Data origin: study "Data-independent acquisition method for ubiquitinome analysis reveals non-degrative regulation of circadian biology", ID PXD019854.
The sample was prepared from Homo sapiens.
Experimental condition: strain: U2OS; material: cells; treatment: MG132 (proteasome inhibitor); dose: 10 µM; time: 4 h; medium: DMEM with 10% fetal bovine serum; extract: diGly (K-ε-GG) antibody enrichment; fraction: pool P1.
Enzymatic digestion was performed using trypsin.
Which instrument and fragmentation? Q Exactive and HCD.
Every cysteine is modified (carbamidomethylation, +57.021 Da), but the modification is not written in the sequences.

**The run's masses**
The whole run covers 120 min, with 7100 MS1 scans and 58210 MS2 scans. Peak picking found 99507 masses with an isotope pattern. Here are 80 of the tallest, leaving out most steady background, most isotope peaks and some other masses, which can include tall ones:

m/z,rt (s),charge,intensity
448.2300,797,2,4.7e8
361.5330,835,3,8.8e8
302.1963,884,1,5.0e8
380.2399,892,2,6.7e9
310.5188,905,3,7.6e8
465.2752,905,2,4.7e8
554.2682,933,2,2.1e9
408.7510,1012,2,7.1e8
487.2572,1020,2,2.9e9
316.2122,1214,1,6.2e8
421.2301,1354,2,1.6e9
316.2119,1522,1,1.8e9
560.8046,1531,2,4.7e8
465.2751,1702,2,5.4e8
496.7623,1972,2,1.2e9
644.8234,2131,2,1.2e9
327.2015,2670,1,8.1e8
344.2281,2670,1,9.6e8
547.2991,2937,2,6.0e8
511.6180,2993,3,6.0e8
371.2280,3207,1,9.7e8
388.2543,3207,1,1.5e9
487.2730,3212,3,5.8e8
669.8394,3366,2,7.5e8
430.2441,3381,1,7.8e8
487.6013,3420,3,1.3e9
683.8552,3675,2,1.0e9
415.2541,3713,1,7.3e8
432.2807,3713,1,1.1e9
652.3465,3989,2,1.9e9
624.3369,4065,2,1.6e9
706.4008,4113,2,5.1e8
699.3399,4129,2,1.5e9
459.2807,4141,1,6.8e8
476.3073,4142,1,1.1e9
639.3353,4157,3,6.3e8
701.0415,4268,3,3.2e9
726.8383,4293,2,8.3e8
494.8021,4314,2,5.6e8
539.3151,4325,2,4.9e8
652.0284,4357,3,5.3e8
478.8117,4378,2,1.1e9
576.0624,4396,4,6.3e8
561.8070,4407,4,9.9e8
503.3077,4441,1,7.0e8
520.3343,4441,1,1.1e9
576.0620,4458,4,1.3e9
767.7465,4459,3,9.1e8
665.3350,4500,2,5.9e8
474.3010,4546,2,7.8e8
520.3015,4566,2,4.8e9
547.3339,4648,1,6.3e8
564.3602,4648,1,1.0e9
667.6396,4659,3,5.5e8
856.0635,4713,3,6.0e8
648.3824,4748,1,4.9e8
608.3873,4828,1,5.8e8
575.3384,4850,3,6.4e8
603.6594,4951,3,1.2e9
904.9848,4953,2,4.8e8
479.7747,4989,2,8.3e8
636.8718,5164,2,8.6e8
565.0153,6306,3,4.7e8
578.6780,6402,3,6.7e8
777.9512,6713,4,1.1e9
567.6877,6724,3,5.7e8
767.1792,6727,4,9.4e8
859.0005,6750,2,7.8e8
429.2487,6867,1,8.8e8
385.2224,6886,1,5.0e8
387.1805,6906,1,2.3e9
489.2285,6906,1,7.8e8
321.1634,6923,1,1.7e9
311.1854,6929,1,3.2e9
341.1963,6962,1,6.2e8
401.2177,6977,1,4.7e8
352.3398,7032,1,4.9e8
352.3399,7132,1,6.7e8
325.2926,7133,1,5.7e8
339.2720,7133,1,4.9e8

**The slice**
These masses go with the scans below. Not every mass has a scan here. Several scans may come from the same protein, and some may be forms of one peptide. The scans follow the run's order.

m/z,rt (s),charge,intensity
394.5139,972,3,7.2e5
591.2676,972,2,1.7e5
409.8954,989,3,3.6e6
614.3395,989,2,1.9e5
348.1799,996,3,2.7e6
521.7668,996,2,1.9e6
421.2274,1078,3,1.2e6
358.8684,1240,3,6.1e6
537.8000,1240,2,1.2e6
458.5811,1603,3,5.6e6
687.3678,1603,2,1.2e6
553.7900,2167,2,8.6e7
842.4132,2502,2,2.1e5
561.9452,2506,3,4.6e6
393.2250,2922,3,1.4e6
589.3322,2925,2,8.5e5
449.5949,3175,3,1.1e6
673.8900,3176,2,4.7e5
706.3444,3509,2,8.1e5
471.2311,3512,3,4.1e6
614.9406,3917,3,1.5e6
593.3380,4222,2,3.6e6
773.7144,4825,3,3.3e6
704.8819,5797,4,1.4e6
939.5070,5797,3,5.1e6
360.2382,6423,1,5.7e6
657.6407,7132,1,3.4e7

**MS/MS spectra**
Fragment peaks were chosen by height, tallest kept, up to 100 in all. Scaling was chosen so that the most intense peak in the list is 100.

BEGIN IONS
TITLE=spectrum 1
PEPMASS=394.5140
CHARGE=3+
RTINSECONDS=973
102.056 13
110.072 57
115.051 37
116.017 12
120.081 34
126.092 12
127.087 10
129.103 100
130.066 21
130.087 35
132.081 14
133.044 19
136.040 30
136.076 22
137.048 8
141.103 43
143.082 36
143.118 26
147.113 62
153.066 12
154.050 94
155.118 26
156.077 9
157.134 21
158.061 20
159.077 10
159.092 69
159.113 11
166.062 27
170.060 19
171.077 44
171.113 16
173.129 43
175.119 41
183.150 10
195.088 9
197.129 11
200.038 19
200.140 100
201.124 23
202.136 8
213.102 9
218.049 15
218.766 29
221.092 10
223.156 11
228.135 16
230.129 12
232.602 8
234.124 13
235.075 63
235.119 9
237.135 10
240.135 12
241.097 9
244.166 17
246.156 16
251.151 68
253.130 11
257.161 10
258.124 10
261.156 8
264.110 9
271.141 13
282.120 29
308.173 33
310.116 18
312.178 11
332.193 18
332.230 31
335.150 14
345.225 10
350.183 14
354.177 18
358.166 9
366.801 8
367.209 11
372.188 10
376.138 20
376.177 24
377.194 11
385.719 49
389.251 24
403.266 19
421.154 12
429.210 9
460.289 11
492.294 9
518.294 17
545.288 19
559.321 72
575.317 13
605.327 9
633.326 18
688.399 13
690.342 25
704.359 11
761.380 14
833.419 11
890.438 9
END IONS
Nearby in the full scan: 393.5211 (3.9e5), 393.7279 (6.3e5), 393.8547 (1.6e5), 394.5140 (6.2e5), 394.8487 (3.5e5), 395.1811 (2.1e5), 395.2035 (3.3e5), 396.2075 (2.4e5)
Leading candidate: SM(ox)WADDAK(gg)K
Confidence: 90%
Protein: DNA polymerase eta (POLH, Q9Y253)
Interpreted peaks:
147.11: y1
389.25: y2
460.29: y3
575.32: y4
690.34: y5
761.38: y6
235.08: b2
421.15: b3
129.10: y1-H2O
130.09: y1-NH3
372.19: y6-H2O++
171.08: b2-CH4SO
159.09: imm(W)

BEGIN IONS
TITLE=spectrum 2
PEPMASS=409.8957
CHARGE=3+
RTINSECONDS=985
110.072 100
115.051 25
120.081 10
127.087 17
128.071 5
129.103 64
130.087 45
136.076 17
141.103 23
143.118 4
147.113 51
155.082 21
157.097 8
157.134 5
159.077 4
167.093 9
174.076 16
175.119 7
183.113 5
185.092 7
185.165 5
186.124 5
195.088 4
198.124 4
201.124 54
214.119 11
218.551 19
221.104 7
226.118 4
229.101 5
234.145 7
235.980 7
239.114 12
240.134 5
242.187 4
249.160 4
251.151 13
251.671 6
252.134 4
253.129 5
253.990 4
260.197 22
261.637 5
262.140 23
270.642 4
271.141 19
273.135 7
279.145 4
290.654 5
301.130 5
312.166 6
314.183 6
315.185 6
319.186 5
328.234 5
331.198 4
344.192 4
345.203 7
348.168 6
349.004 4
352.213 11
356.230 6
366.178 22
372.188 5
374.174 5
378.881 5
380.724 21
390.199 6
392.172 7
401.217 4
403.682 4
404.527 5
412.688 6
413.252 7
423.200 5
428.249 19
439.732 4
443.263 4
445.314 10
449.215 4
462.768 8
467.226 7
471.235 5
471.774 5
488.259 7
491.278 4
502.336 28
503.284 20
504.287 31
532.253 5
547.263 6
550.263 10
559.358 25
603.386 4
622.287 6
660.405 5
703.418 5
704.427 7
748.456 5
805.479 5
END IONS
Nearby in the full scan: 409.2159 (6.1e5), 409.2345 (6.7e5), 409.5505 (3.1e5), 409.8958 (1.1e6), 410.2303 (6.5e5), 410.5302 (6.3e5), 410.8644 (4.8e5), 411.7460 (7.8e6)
Leading candidate: DIHTTTGK(gg)IK
Confidence: 99%
Protein: Phosphatidylserine synthase 1 (PTDSS1, P48651)
Interpreted peaks:
147.11: y1
260.20: y2
502.34: y3
251.67: y3++
559.36: y4
660.41: y5
366.18: b3
467.23: b4
129.10: y1-H2O
130.09: y1-NH3
242.19: y2-H2O
491.28: y8-H2O++
348.17: b3-H2O
449.22: b4-H2O
550.26: b5-H2O
201.12: a2
401.22: internal-TGK(gg)
413.25: internal-GK(gg)I
110.07: imm(H)

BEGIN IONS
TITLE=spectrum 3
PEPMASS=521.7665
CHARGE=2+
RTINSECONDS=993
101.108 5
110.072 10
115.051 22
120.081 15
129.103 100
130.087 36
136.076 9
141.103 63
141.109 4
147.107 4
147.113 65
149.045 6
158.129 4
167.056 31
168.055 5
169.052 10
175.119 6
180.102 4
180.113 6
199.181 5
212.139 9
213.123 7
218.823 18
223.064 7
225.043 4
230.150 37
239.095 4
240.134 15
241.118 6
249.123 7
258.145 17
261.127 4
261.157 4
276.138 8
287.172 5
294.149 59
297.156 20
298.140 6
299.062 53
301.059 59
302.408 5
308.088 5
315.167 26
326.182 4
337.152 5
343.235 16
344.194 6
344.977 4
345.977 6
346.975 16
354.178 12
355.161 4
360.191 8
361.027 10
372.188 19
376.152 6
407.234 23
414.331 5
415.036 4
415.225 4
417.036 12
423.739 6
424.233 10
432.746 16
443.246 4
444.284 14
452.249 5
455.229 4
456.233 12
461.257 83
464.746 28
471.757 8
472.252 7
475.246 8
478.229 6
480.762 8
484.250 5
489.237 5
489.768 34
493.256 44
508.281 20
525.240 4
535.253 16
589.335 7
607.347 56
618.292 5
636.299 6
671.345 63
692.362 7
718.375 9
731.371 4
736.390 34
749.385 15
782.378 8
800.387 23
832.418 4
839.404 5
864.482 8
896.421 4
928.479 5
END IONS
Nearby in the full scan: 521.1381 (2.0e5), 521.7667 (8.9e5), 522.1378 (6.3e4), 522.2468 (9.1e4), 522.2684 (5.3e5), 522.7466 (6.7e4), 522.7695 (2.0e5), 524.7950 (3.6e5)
Leading candidate: K(gg)EYTLM(ox)K
Confidence: 99%
Protein: Claudin domain-containing protein 1 (CLDND1, Q9NY35)
Interpreted peaks:
147.11: y1
294.15: y2
407.23: y3
508.28: y4
671.35: y5
800.39: y6
372.19: b2
535.25: b3
636.30: b4
749.39: b5
896.42: b6
129.10: y1-H2O
130.09: y1-NH3
230.15: y2-CH4SO
276.14: y2-H2O
343.24: y3-CH4SO
444.28: y4-CH4SO
607.35: y5-CH4SO
736.39: y6-CH4SO
782.38: y6-H2O
354.18: b2-H2O
355.16: b2-NH3
618.29: b4-H2O
731.37: b5-H2O
832.42: b6-CH4SO
344.19: a2
489.77: precursor-CH4SO++
525.24: internal-YTLM(ox)
101.11: imm(K)
136.08: imm(Y)

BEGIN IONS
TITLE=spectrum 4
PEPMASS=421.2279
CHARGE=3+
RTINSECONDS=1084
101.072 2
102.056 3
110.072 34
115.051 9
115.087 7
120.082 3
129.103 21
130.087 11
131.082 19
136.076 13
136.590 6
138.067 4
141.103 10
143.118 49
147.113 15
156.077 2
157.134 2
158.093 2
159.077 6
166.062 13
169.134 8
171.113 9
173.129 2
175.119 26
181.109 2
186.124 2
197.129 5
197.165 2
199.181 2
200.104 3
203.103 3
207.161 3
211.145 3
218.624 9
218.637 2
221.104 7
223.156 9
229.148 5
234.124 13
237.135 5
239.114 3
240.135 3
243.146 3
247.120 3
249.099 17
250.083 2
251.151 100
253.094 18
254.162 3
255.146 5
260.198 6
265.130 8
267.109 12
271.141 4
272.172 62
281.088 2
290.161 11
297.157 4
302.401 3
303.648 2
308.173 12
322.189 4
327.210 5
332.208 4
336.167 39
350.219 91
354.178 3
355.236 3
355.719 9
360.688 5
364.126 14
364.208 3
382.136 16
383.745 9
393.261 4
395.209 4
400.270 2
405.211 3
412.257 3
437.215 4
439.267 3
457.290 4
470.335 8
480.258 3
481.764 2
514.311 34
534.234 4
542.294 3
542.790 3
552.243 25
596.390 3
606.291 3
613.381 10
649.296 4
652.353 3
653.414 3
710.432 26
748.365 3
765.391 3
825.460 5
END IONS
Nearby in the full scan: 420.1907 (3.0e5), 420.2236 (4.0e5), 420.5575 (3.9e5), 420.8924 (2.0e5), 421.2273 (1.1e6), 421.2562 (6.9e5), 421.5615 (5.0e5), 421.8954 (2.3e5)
Leading candidate: GIEHDPVK(gg)PR
Confidence: 99%
Protein: DNA polymerase eta (POLH, Q9Y253)
Interpreted peaks:
175.12: y1
272.17: y2
136.59: y2++
514.31: y3
613.38: y4
710.43: y5
355.72: y5++
825.46: y6
481.76: y7++
171.11: b2
437.22: b4
552.24: b5
649.30: b6
748.37: b7
158.09: y1-NH3
254.16: y2-H2O
255.15: y2-NH3
534.23: b5-H2O
143.12: a2
364.13: internal-EHD-H2O
382.14: internal-EHD
439.27: internal-PVK(gg)
102.06: imm(E)
110.07: imm(H)

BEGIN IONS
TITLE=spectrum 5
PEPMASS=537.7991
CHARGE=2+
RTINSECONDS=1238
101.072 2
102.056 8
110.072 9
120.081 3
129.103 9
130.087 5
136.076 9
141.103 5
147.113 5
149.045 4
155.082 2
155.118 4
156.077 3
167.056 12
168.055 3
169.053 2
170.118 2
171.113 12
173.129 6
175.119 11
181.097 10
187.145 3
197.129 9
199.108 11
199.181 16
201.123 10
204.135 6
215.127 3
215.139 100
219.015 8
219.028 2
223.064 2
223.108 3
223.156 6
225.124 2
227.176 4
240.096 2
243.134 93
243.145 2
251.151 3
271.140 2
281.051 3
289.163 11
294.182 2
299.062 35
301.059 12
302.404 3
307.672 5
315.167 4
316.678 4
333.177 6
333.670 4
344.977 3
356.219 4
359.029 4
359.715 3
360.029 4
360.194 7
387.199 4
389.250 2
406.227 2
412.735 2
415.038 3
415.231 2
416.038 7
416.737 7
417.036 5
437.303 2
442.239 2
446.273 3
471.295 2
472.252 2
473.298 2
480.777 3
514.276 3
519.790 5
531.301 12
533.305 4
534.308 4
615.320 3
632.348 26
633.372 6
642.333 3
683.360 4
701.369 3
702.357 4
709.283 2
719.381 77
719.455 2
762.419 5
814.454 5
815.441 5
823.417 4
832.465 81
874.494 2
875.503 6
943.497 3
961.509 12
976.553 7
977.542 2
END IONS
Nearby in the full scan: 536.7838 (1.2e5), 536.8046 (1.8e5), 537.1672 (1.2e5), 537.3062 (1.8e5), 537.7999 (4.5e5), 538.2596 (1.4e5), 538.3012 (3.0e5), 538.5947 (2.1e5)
Leading candidate: LELSTK(gg)NR
Confidence: 99%
Protein: Inhibitor of nuclear factor kappa-B kinase subunit alpha (CHUK, O15111)
Interpreted peaks:
175.12: y1
289.16: y2
531.30: y3
632.35: y4
316.68: y4++
719.38: y5
360.19: y5++
832.47: y6
416.74: y6++
961.51: y7
243.13: b2
356.22: b3
514.28: y3-NH3
615.32: y4-NH3
307.67: y4-H2O++
701.37: y5-H2O
702.36: y5-NH3
814.45: y6-H2O
815.44: y6-NH3
943.50: y7-H2O
472.25: y7-H2O++
225.12: b2-H2O
215.14: a2
173.13: internal-LS-CO
201.12: internal-LS
102.06: imm(E)

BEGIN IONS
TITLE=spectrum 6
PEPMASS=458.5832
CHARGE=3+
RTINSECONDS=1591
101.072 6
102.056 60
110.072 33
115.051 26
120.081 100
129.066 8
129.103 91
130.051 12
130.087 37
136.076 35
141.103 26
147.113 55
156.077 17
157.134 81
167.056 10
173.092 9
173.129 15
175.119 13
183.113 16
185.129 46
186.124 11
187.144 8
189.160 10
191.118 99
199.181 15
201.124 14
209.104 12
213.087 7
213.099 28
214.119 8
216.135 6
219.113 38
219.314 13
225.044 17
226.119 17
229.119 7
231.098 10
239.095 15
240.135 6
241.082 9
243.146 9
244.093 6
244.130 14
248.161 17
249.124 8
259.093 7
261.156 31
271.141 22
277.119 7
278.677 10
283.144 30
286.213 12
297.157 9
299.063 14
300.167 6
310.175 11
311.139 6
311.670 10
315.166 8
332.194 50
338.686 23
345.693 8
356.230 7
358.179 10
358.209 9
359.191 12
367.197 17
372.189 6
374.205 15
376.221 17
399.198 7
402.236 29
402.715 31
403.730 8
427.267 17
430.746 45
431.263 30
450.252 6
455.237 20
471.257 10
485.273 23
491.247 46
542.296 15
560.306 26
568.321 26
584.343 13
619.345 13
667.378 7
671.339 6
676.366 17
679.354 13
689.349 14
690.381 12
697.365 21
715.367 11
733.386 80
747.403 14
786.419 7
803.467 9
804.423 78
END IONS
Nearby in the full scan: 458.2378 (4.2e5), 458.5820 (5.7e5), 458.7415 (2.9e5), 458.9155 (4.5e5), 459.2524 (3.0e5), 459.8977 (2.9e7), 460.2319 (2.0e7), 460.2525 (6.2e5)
Leading candidate: IK(gg)EVTEEVANK
Confidence: 99%
Protein: Mitofusin-1 (MFN1, Q8IWA4)
Interpreted peaks:
147.11: y1
261.16: y2
332.19: y3
431.26: y4
216.14: y4++
560.31: y5
689.35: y6
356.23: b2
485.27: b3
584.34: b4
129.10: y1-H2O
130.09: y1-NH3
243.15: y2-H2O
244.13: y2-NH3
315.17: y3-NH3
542.30: y5-H2O
671.34: y6-H2O
667.38: b5-H2O
102.06: imm(E)

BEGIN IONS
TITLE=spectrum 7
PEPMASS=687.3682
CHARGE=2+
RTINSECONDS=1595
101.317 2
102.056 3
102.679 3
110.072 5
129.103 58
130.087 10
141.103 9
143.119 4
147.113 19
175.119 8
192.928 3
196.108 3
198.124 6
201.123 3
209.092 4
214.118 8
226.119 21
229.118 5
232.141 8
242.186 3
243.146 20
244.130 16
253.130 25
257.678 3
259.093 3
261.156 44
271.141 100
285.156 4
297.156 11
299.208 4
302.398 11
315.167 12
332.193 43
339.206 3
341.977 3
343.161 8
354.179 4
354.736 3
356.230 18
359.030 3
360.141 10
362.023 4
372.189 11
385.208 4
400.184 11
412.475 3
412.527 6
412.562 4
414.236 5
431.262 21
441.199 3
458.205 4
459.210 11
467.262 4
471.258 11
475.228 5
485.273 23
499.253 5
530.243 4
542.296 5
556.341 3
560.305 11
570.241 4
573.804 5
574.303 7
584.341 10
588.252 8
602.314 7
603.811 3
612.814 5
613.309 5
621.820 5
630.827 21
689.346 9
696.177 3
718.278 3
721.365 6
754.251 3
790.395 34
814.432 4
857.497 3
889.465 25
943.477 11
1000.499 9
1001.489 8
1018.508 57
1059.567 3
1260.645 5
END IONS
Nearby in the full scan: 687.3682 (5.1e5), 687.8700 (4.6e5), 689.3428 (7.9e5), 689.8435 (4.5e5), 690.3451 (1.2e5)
The same neutral mass as scan 6, at another charge and at about the same time. Shared peaks include scan 6's b3, b4, y1, y2, y3, y4, y5 and y6.
Leading candidate: IK(gg)EVTEEVANK
Confidence: 99%
Protein: Mitofusin-1 (MFN1, Q8IWA4)
Interpreted peaks:
147.11: y1
261.16: y2
332.19: y3
431.26: y4
560.31: y5
689.35: y6
790.40: y7
889.47: y8
1018.51: y9
1260.65: y10
630.83: y10++
356.23: b2
485.27: b3
584.34: b4
814.43: b6
943.48: b7
129.10: y1-H2O
130.09: y1-NH3
243.15: y2-H2O
244.13: y2-NH3
315.17: y3-NH3
414.24: y4-NH3
542.30: y5-H2O
1000.50: y9-H2O
1001.49: y9-NH3
621.82: y10-H2O++
339.21: b2-NH3
467.26: b3-H2O
201.12: internal-VT
229.12: internal-EV
259.09: internal-EE
285.16: internal-VAN
354.18: internal-K(gg)E-H2O
360.14: internal-TEE
372.19: internal-K(gg)E
459.21: internal-EVTE
471.26: internal-K(gg)EV
102.06: imm(E)

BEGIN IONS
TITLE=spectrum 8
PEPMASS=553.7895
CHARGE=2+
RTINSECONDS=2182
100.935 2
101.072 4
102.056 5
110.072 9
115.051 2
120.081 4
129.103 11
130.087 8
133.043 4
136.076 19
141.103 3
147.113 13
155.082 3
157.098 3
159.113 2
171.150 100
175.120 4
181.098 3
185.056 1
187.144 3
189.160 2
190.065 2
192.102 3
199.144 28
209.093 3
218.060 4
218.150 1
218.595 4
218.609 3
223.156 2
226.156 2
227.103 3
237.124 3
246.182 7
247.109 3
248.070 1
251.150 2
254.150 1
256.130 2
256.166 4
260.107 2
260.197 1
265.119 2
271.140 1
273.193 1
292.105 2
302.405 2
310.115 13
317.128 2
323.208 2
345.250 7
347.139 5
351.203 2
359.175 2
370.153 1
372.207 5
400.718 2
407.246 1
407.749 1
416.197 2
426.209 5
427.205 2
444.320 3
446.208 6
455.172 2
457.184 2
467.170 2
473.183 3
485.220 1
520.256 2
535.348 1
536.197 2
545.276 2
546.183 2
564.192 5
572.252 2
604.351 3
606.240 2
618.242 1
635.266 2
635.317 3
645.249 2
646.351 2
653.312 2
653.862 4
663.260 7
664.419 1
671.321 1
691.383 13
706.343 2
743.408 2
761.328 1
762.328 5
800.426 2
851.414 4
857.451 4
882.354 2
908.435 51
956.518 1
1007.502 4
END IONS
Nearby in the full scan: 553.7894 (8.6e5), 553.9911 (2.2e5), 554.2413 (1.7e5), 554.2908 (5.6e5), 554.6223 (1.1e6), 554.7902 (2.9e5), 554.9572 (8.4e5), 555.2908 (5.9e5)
Leading candidate: VVGCSCVVVK
Confidence: 99%
Protein: Small ribosomal subunit protein eS12 (RPS12, P25398)
Interpreted peaks:
147.11: y1
246.18: y2
345.25: y3
444.32: y4
604.35: y5
691.38: y6
851.41: y7
426.21: y7++
908.44: y8
1007.50: y9
199.14: b2
256.17: b3
416.20: b4
663.26: b6
762.33: b7
129.10: y1-H2O
130.09: y1-NH3
446.21: y8-NH3++
485.22: b5-H2O
645.25: b6-H2O
171.15: a2
635.27: a6
545.28: precursor-NH3++
157.10: internal-VG
190.07: internal-GC-CO
218.06: internal-GC
248.07: internal-CS
260.11: internal-CV
317.13: internal-VGC
347.14: internal-SCV
359.18: internal-CVV
133.04: imm(C(cam))

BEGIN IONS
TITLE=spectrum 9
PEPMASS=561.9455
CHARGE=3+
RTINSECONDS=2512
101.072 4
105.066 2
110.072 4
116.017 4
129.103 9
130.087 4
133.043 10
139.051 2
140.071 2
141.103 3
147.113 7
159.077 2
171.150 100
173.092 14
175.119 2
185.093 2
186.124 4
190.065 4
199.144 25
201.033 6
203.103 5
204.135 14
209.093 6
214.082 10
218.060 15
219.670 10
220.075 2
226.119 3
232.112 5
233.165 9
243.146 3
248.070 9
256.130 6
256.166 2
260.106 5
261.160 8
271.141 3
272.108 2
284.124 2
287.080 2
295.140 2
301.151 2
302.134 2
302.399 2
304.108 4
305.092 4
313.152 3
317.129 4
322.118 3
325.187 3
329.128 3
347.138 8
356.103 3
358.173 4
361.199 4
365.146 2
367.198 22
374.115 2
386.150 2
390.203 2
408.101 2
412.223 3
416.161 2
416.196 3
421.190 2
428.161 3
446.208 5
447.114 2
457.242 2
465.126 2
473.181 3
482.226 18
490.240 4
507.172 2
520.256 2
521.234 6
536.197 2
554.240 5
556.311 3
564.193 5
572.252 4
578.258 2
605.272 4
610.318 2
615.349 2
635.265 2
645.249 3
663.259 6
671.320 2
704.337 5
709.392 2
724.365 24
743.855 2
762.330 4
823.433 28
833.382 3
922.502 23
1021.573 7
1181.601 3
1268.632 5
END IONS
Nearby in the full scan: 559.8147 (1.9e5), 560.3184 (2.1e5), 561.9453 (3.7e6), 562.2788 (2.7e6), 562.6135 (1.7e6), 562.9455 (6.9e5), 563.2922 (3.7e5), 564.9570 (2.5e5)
Relative to scan 8, this peptide measures about 577.25 Da heavier. Shared peaks include that scan's b2, b3, b4, b6, b7 and y1. Shifted by that mass: scan 8's y2 to 823.43 (y6 here), y3 to 922.50 (y7 here), y4 to 1021.57 (y8 here), y5 to 1181.60 (y9 here), y6 to 1268.63 (y10 here).
Leading candidate: VVGCSCVVVK(gg)DYGK
Confidence: 99%
Protein: Small ribosomal subunit protein eS12 (RPS12, P25398)
Interpreted peaks:
147.11: y1
204.14: y2
367.20: y3
482.23: y4
724.37: y5
823.43: y6
412.22: y6++
922.50: y7
1021.57: y8
1181.60: y9
1268.63: y10
199.14: b2
256.17: b3
416.20: b4
663.26: b6
762.33: b7
129.10: y1-H2O
130.09: y1-NH3
186.12: y2-H2O
645.25: b6-H2O
171.15: a2
635.27: a6
190.07: internal-GC-CO
218.06: internal-GC
220.08: internal-CS-CO
232.11: internal-CV-CO
248.07: internal-CS
260.11: internal-CV
287.08: internal-GCS-H2O
305.09: internal-GCS
317.13: internal-VGC
329.13: internal-SCV-H2O
347.14: internal-SCV
358.17: internal-K(gg)D
408.10: internal-CSC
446.21: internal-SCVV
457.24: internal-VK(gg)D
465.13: internal-GCSC
507.17: internal-CSCV
521.23: internal-K(gg)DY
556.31: internal-VVK(gg)D
578.26: internal-K(gg)DYG
133.04: imm(C(cam))

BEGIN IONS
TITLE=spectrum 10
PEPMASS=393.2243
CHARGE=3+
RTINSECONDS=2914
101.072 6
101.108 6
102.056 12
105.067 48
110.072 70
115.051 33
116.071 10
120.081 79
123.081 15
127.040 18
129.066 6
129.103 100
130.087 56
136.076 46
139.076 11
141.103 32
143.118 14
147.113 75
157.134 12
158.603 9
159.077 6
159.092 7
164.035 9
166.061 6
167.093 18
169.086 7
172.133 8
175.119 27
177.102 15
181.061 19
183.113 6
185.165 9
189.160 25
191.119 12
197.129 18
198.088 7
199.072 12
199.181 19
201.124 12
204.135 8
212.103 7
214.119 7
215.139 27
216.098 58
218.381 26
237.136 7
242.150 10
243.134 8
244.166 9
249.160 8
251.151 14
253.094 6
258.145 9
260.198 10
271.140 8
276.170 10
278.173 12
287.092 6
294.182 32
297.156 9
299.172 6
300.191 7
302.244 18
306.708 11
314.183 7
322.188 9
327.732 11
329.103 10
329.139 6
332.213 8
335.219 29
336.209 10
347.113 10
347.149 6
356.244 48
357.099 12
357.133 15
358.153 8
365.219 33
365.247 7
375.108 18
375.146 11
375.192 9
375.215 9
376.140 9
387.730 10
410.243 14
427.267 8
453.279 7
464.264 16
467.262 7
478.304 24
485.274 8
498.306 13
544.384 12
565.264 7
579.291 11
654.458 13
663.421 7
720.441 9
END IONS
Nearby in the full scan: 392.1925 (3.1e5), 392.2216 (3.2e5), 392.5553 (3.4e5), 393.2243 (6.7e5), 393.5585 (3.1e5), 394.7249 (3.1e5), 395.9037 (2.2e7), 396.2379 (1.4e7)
Leading candidate: SQLEK(gg)LAFK
Confidence: 99%
Protein: Cytochrome b5 reductase 4 (CYB5R4, Q7L1T6)
Interpreted peaks:
147.11: y1
294.18: y2
365.22: y3
183.11: y3++
478.30: y4
720.44: y5
216.10: b2
129.10: y1-H2O
130.09: y1-NH3
276.17: y2-H2O
198.09: b2-H2O
199.07: b2-NH3
427.27: internal-K(gg)LA
467.26: internal-LEK(gg)-H2O
485.27: internal-LEK(gg)
101.07: imm(Q)
101.11: imm(K)
102.06: imm(E)
120.08: imm(F)

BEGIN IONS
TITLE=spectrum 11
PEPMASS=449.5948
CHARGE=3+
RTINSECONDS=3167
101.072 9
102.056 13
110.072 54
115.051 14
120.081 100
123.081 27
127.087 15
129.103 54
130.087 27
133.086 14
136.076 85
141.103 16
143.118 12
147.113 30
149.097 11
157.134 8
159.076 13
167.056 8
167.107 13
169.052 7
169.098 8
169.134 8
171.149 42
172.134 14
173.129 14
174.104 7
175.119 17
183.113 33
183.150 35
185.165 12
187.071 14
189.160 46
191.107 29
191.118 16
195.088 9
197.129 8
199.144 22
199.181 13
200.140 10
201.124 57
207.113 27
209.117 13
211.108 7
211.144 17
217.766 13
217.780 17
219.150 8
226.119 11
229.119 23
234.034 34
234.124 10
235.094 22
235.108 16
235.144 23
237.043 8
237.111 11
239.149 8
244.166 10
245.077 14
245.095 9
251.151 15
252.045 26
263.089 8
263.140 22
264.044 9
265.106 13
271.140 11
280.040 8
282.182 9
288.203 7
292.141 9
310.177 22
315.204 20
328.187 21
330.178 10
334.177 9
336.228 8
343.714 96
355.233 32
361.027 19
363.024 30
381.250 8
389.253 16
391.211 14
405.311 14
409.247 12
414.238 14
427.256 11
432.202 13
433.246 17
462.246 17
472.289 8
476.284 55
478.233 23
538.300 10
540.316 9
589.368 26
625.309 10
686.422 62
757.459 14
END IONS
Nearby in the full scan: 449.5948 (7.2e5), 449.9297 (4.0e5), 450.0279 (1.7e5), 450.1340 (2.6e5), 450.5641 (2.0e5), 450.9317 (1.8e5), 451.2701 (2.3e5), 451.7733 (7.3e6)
Leading candidate: EVVVYAPLSK(gg)K
Confidence: 99%
Protein: Lymphoid-specific helicase (HELLS, Q9NRZ9)
Interpreted peaks:
147.11: y1
389.25: y2
476.28: y3
589.37: y4
686.42: y5
343.71: y5++
757.46: y6
229.12: b2
328.19: b3
427.26: b4
129.10: y1-H2O
130.09: y1-NH3
211.11: b2-H2O
310.18: b3-H2O
409.25: b4-H2O
102.06: a1
201.12: a2
282.18: internal-APL
334.18: internal-VYA
433.25: internal-VVYA
540.32: internal-PLSK(gg)
136.08: imm(Y)

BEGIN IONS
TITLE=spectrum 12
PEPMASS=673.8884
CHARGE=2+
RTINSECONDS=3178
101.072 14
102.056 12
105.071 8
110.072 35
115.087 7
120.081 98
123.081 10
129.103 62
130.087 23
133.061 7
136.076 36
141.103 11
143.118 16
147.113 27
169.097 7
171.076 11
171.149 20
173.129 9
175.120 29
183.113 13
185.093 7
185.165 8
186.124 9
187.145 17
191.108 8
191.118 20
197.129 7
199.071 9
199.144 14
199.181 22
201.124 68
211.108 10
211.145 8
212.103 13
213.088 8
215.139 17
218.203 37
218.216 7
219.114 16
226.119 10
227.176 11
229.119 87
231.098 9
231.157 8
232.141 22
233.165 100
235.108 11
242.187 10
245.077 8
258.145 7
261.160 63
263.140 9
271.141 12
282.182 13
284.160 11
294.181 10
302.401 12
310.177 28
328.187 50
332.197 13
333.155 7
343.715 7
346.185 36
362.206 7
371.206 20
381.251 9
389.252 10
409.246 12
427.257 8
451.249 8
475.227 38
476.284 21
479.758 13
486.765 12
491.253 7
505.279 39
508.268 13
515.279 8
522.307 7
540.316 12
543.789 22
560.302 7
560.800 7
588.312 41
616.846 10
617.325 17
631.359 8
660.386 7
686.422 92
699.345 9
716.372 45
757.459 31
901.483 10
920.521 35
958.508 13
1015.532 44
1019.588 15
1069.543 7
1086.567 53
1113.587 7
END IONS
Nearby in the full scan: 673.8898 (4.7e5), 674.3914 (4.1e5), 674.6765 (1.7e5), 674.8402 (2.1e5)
The same neutral mass as scan 11, in a different charge state and at about the same time. The peaks in common include that scan's b3, b4, y1, y2, y3, y5, y5++ and y6.
Leading candidate: EVVVYAPLSK(gg)K
Confidence: 99%
Protein: Lymphoid-specific helicase (HELLS, Q9NRZ9)
Interpreted peaks:
147.11: y1
389.25: y2
476.28: y3
686.42: y5
343.72: y5++
757.46: y6
920.52: y7
1019.59: y8
229.12: b2
328.19: b3
427.26: b4
129.10: y1-H2O
130.09: y1-NH3
211.11: b2-H2O
310.18: b3-H2O
409.25: b4-H2O
102.06: a1
201.12: a2
282.18: internal-APL
362.21: internal-VVY
540.32: internal-PLSK(gg)
136.08: imm(Y)

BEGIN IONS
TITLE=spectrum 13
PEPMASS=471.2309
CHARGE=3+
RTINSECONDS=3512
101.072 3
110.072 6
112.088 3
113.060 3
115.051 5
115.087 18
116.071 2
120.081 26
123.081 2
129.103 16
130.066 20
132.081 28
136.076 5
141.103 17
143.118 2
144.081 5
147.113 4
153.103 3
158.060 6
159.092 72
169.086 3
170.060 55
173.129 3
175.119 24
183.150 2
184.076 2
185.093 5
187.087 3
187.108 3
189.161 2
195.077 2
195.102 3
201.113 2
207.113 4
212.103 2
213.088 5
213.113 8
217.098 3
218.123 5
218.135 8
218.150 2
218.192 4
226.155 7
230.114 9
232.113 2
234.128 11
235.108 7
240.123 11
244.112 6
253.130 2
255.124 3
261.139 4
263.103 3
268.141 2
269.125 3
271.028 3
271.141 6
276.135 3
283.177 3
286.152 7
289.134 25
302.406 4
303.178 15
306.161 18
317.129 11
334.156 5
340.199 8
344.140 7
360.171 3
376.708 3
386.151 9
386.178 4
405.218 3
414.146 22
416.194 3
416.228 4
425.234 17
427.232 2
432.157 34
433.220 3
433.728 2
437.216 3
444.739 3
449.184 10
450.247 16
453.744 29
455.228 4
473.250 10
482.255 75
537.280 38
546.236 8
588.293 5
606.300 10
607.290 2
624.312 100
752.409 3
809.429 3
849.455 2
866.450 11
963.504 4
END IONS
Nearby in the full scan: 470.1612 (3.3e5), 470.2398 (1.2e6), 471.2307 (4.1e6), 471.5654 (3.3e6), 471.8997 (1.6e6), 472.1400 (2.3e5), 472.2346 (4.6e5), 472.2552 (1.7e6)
Leading candidate: WFDPK(gg)SSFQR
Confidence: 99%
Protein: Phosphatidylserine synthase 1 (PTDSS1, P48651)
Interpreted peaks:
175.12: y1
303.18: y2
450.25: y3
537.28: y4
624.31: y5
866.45: y6
433.73: y6++
963.50: y7
482.26: y7++
334.16: b2
449.18: b3
546.24: b4
286.15: y2-NH3
433.22: y3-NH3
606.30: y5-H2O
607.29: y5-NH3
473.25: y7-H2O++
386.18: b5-NH3++
306.16: a2
185.09: internal-DP-CO
207.11: internal-SF-CO
213.09: internal-DP
217.10: internal-SF-H2O
235.11: internal-SF
263.10: internal-FD
276.14: internal-FQ
340.20: internal-PK(gg)
427.23: internal-PK(gg)S
455.23: internal-DPK(gg)
101.07: imm(Q)
112.09: imm(R-NH3)
120.08: imm(F)
159.09: imm(W)

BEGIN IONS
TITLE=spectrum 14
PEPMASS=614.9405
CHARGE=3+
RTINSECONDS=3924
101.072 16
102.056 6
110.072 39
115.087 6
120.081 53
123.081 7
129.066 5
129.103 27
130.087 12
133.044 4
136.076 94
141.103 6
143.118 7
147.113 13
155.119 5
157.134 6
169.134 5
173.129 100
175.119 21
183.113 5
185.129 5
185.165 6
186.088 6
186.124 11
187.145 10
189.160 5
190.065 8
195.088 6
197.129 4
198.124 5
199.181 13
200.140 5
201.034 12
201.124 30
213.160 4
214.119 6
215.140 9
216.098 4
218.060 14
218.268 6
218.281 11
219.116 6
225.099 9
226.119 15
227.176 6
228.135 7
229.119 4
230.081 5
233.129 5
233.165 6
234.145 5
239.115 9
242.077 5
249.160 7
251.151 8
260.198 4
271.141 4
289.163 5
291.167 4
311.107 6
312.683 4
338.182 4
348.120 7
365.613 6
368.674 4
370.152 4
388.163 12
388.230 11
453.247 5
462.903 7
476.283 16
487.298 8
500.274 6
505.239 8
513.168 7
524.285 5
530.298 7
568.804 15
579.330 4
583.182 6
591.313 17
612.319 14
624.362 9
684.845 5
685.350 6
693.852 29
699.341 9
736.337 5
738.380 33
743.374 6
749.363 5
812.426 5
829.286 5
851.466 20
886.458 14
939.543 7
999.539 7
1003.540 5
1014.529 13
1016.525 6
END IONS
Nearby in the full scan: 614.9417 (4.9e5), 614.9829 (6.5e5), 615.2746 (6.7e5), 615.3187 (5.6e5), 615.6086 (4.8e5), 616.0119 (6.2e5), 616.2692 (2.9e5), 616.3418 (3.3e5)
Leading candidate: GCDSYM(ox)VYLFDK(gg)SK
Confidence: 99%
Protein: Inhibitor of nuclear factor kappa-B kinase subunit alpha (CHUK, O15111)
Interpreted peaks:
147.11: y1
234.15: y2
476.28: y3
591.31: y4
738.38: y5
851.47: y6
1014.53: y7
218.06: b2
583.18: b5
829.29: b7
129.10: y1-H2O
130.09: y1-NH3
190.07: a2
505.24: internal-FDK(gg)
513.17: internal-DSYM(ox)
120.08: imm(F)
133.04: imm(C(cam))
136.08: imm(Y)

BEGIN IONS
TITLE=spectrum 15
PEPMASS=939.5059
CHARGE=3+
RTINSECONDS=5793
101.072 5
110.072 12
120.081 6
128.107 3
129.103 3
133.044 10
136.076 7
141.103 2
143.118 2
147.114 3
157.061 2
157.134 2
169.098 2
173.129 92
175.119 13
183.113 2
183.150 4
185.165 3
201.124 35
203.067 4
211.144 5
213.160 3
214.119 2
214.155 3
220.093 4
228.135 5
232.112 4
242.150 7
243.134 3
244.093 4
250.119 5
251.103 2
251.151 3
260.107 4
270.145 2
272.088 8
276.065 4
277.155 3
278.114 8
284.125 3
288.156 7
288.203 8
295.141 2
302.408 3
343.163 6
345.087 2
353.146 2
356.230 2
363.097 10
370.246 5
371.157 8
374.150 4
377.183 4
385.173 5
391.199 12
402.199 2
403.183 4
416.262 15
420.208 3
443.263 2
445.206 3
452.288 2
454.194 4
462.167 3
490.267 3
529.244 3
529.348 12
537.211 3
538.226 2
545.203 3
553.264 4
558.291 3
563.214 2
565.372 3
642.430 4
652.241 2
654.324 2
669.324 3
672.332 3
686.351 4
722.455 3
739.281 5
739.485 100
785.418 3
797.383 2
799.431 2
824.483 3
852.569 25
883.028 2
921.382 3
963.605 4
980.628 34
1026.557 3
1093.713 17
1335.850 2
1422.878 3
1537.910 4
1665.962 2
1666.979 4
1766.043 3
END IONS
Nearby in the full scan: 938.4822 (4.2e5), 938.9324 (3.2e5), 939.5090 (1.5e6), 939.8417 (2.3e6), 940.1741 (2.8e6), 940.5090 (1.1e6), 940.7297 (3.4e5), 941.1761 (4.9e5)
Leading candidate: SLSDCVNYIVQDSK(gg)IQLPIIQLR
Confidence: 99%
Protein: Inhibitor of nuclear factor kappa-B kinase subunit alpha (CHUK, O15111)
Interpreted peaks:
175.12: y1
288.20: y2
416.26: y3
529.35: y4
642.43: y5
739.49: y6
370.25: y6++
852.57: y7
980.63: y8
1093.71: y9
1335.85: y10
1422.88: y11
1537.91: y12
1665.96: y13
883.03: y14++
201.12: b2
288.16: b3
403.18: b4
563.21: b5
722.46: y6-NH3
963.61: y8-NH3
824.48: y13-H2O++
183.11: b2-H2O
270.15: b3-H2O
385.17: b4-H2O
545.20: b5-H2O
921.38: b8-H2O
173.13: a2
183.15: internal-LP-CO
185.17: internal-IV-CO
203.07: internal-SD
211.14: internal-LP
213.16: internal-IV
214.12: internal-VN
214.16: internal-IQ-CO
228.14: internal-VQ
232.11: internal-CV-CO
242.15: internal-IQ
244.09: internal-QD
250.12: internal-NY-CO
260.11: internal-CV
276.07: internal-DC
277.16: internal-YI
278.11: internal-NY
343.16: internal-VQD
345.09: internal-SDC-H2O
356.23: internal-K(gg)I
363.10: internal-SDC
374.15: internal-CVN
377.18: internal-VNY
391.20: internal-NYI
443.26: internal-SK(gg)I
445.21: internal-DSK(gg)
452.29: internal-IQLP
462.17: internal-SDCV
490.27: internal-VNYI
537.21: internal-CVNY
558.29: internal-DSK(gg)I
565.37: internal-PIIQL
101.07: imm(Q)
133.04: imm(C(cam))
136.08: imm(Y)
1666.98: y13 iso1

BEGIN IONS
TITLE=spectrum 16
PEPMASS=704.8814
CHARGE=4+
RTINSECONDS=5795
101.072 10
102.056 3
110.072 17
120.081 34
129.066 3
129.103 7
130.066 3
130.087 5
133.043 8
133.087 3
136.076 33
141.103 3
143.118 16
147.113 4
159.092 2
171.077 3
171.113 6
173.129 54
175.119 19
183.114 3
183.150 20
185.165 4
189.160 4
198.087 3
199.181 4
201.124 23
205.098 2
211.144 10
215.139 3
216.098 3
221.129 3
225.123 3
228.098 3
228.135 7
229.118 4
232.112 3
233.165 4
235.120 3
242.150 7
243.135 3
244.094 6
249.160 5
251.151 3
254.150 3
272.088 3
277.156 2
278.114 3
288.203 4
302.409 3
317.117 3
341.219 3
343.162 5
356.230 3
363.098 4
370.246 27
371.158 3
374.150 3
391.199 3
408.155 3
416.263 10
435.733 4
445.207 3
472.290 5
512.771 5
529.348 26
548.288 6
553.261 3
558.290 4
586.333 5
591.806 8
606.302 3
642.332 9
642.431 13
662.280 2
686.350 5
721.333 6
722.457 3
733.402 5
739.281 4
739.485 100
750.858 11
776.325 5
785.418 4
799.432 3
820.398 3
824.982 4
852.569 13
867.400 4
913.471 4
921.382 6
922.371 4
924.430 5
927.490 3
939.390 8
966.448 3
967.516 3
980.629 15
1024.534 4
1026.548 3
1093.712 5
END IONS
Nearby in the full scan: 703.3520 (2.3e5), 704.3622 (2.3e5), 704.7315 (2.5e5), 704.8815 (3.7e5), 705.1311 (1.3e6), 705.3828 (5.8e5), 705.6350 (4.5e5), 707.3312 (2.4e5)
The same neutral mass as scan 15, at another charge and at about the same time. The peaks in common include that scan's y3, y4, y5, y6, y6++, y7, y8 and y9.
Leading candidate: SLSDCVNYIVQDSK(gg)IQLPIIQLR
Confidence: 99%
Protein: Inhibitor of nuclear factor kappa-B kinase subunit alpha (CHUK, O15111)
Interpreted peaks:
175.12: y1
288.20: y2
416.26: y3
529.35: y4
642.43: y5
739.49: y6
370.25: y6++
852.57: y7
980.63: y8
1093.71: y9
201.12: b2
662.28: b6
776.33: b7
939.39: b8
722.46: y6-NH3
824.98: y13-NH3++
183.11: b2-H2O
921.38: b8-H2O
922.37: b8-NH3
173.13: a2
183.15: internal-LP-CO
211.14: internal-LP
216.10: internal-QD-CO
228.14: internal-VQ
242.15: internal-IQ
244.09: internal-QD
249.16: internal-YI-CO
277.16: internal-YI
278.11: internal-NY
341.22: internal-IVQ
343.16: internal-VQD
356.23: internal-K(gg)I
363.10: internal-SDC
374.15: internal-CVN
391.20: internal-NYI
445.21: internal-DSK(gg)
558.29: internal-DSK(gg)I
101.07: imm(Q)
133.04: imm(C(cam))
136.08: imm(Y)

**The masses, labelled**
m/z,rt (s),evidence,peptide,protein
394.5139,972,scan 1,SM(ox)WADDAK(gg)K,POLH
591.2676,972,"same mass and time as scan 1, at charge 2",SM(ox)WADDAK(gg)K,POLH
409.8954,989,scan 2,DIHTTTGK(gg)IK,PTDSS1
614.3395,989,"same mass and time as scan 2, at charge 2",DIHTTTGK(gg)IK,PTDSS1
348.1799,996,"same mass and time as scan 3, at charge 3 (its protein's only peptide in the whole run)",K(gg)EYTLM(ox)K,CLDND1 (rests on one peptide)
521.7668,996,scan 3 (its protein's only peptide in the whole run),K(gg)EYTLM(ox)K,CLDND1 (rests on one peptide)
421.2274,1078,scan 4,GIEHDPVK(gg)PR,POLH
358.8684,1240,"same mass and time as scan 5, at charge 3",LELSTK(gg)NR,CHUK
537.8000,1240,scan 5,LELSTK(gg)NR,CHUK
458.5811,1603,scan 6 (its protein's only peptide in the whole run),IK(gg)EVTEEVANK,MFN1 (rests on one peptide)
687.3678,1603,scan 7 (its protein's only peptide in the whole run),IK(gg)EVTEEVANK,MFN1 (rests on one peptide)
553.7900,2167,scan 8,VVGCSCVVVK,RPS12
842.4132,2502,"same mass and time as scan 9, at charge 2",VVGCSCVVVK(gg)DYGK,RPS12
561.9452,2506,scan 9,VVGCSCVVVK(gg)DYGK,RPS12
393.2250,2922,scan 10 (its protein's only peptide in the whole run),SQLEK(gg)LAFK,CYB5R4 (rests on one peptide)
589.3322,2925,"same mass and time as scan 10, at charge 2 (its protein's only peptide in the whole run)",SQLEK(gg)LAFK,CYB5R4 (rests on one peptide)
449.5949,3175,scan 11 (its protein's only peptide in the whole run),EVVVYAPLSK(gg)K,HELLS (rests on one peptide)
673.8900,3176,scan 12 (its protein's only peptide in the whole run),EVVVYAPLSK(gg)K,HELLS (rests on one peptide)
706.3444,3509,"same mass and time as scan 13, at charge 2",WFDPK(gg)SSFQR,PTDSS1
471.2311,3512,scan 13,WFDPK(gg)SSFQR,PTDSS1
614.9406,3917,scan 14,GCDSYM(ox)VYLFDK(gg)SK,CHUK
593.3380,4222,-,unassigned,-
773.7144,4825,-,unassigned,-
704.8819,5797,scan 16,SLSDCVNYIVQDSK(gg)IQLPIIQLR,CHUK
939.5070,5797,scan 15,SLSDCVNYIVQDSK(gg)IQLPIIQLR,CHUK
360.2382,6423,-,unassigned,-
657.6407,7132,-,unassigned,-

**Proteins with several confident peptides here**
- Scans 1 and 4: 2 peptides of DNA polymerase eta (POLH, Q9Y253). These scans cover residues 62-70 and 304-313 of its 713 residues.
- Scans 2 and 13: 2 peptides of Phosphatidylserine synthase 1 (PTDSS1, P48651). These scans cover residues 252-261 and 277-286 of its 473 residues.
- Scans 5, 14, 15 and 16: 3 peptides of Inhibitor of nuclear factor kappa-B kinase subunit alpha (CHUK, O15111). These scans cover residues 48-55, 378-391 and 402-424 of its 745 residues.
- Scans 8 and 9: 2 peptides of Small ribosomal subunit protein eS12 (RPS12, P25398). These scans cover residues 103-116 of its 132 residues.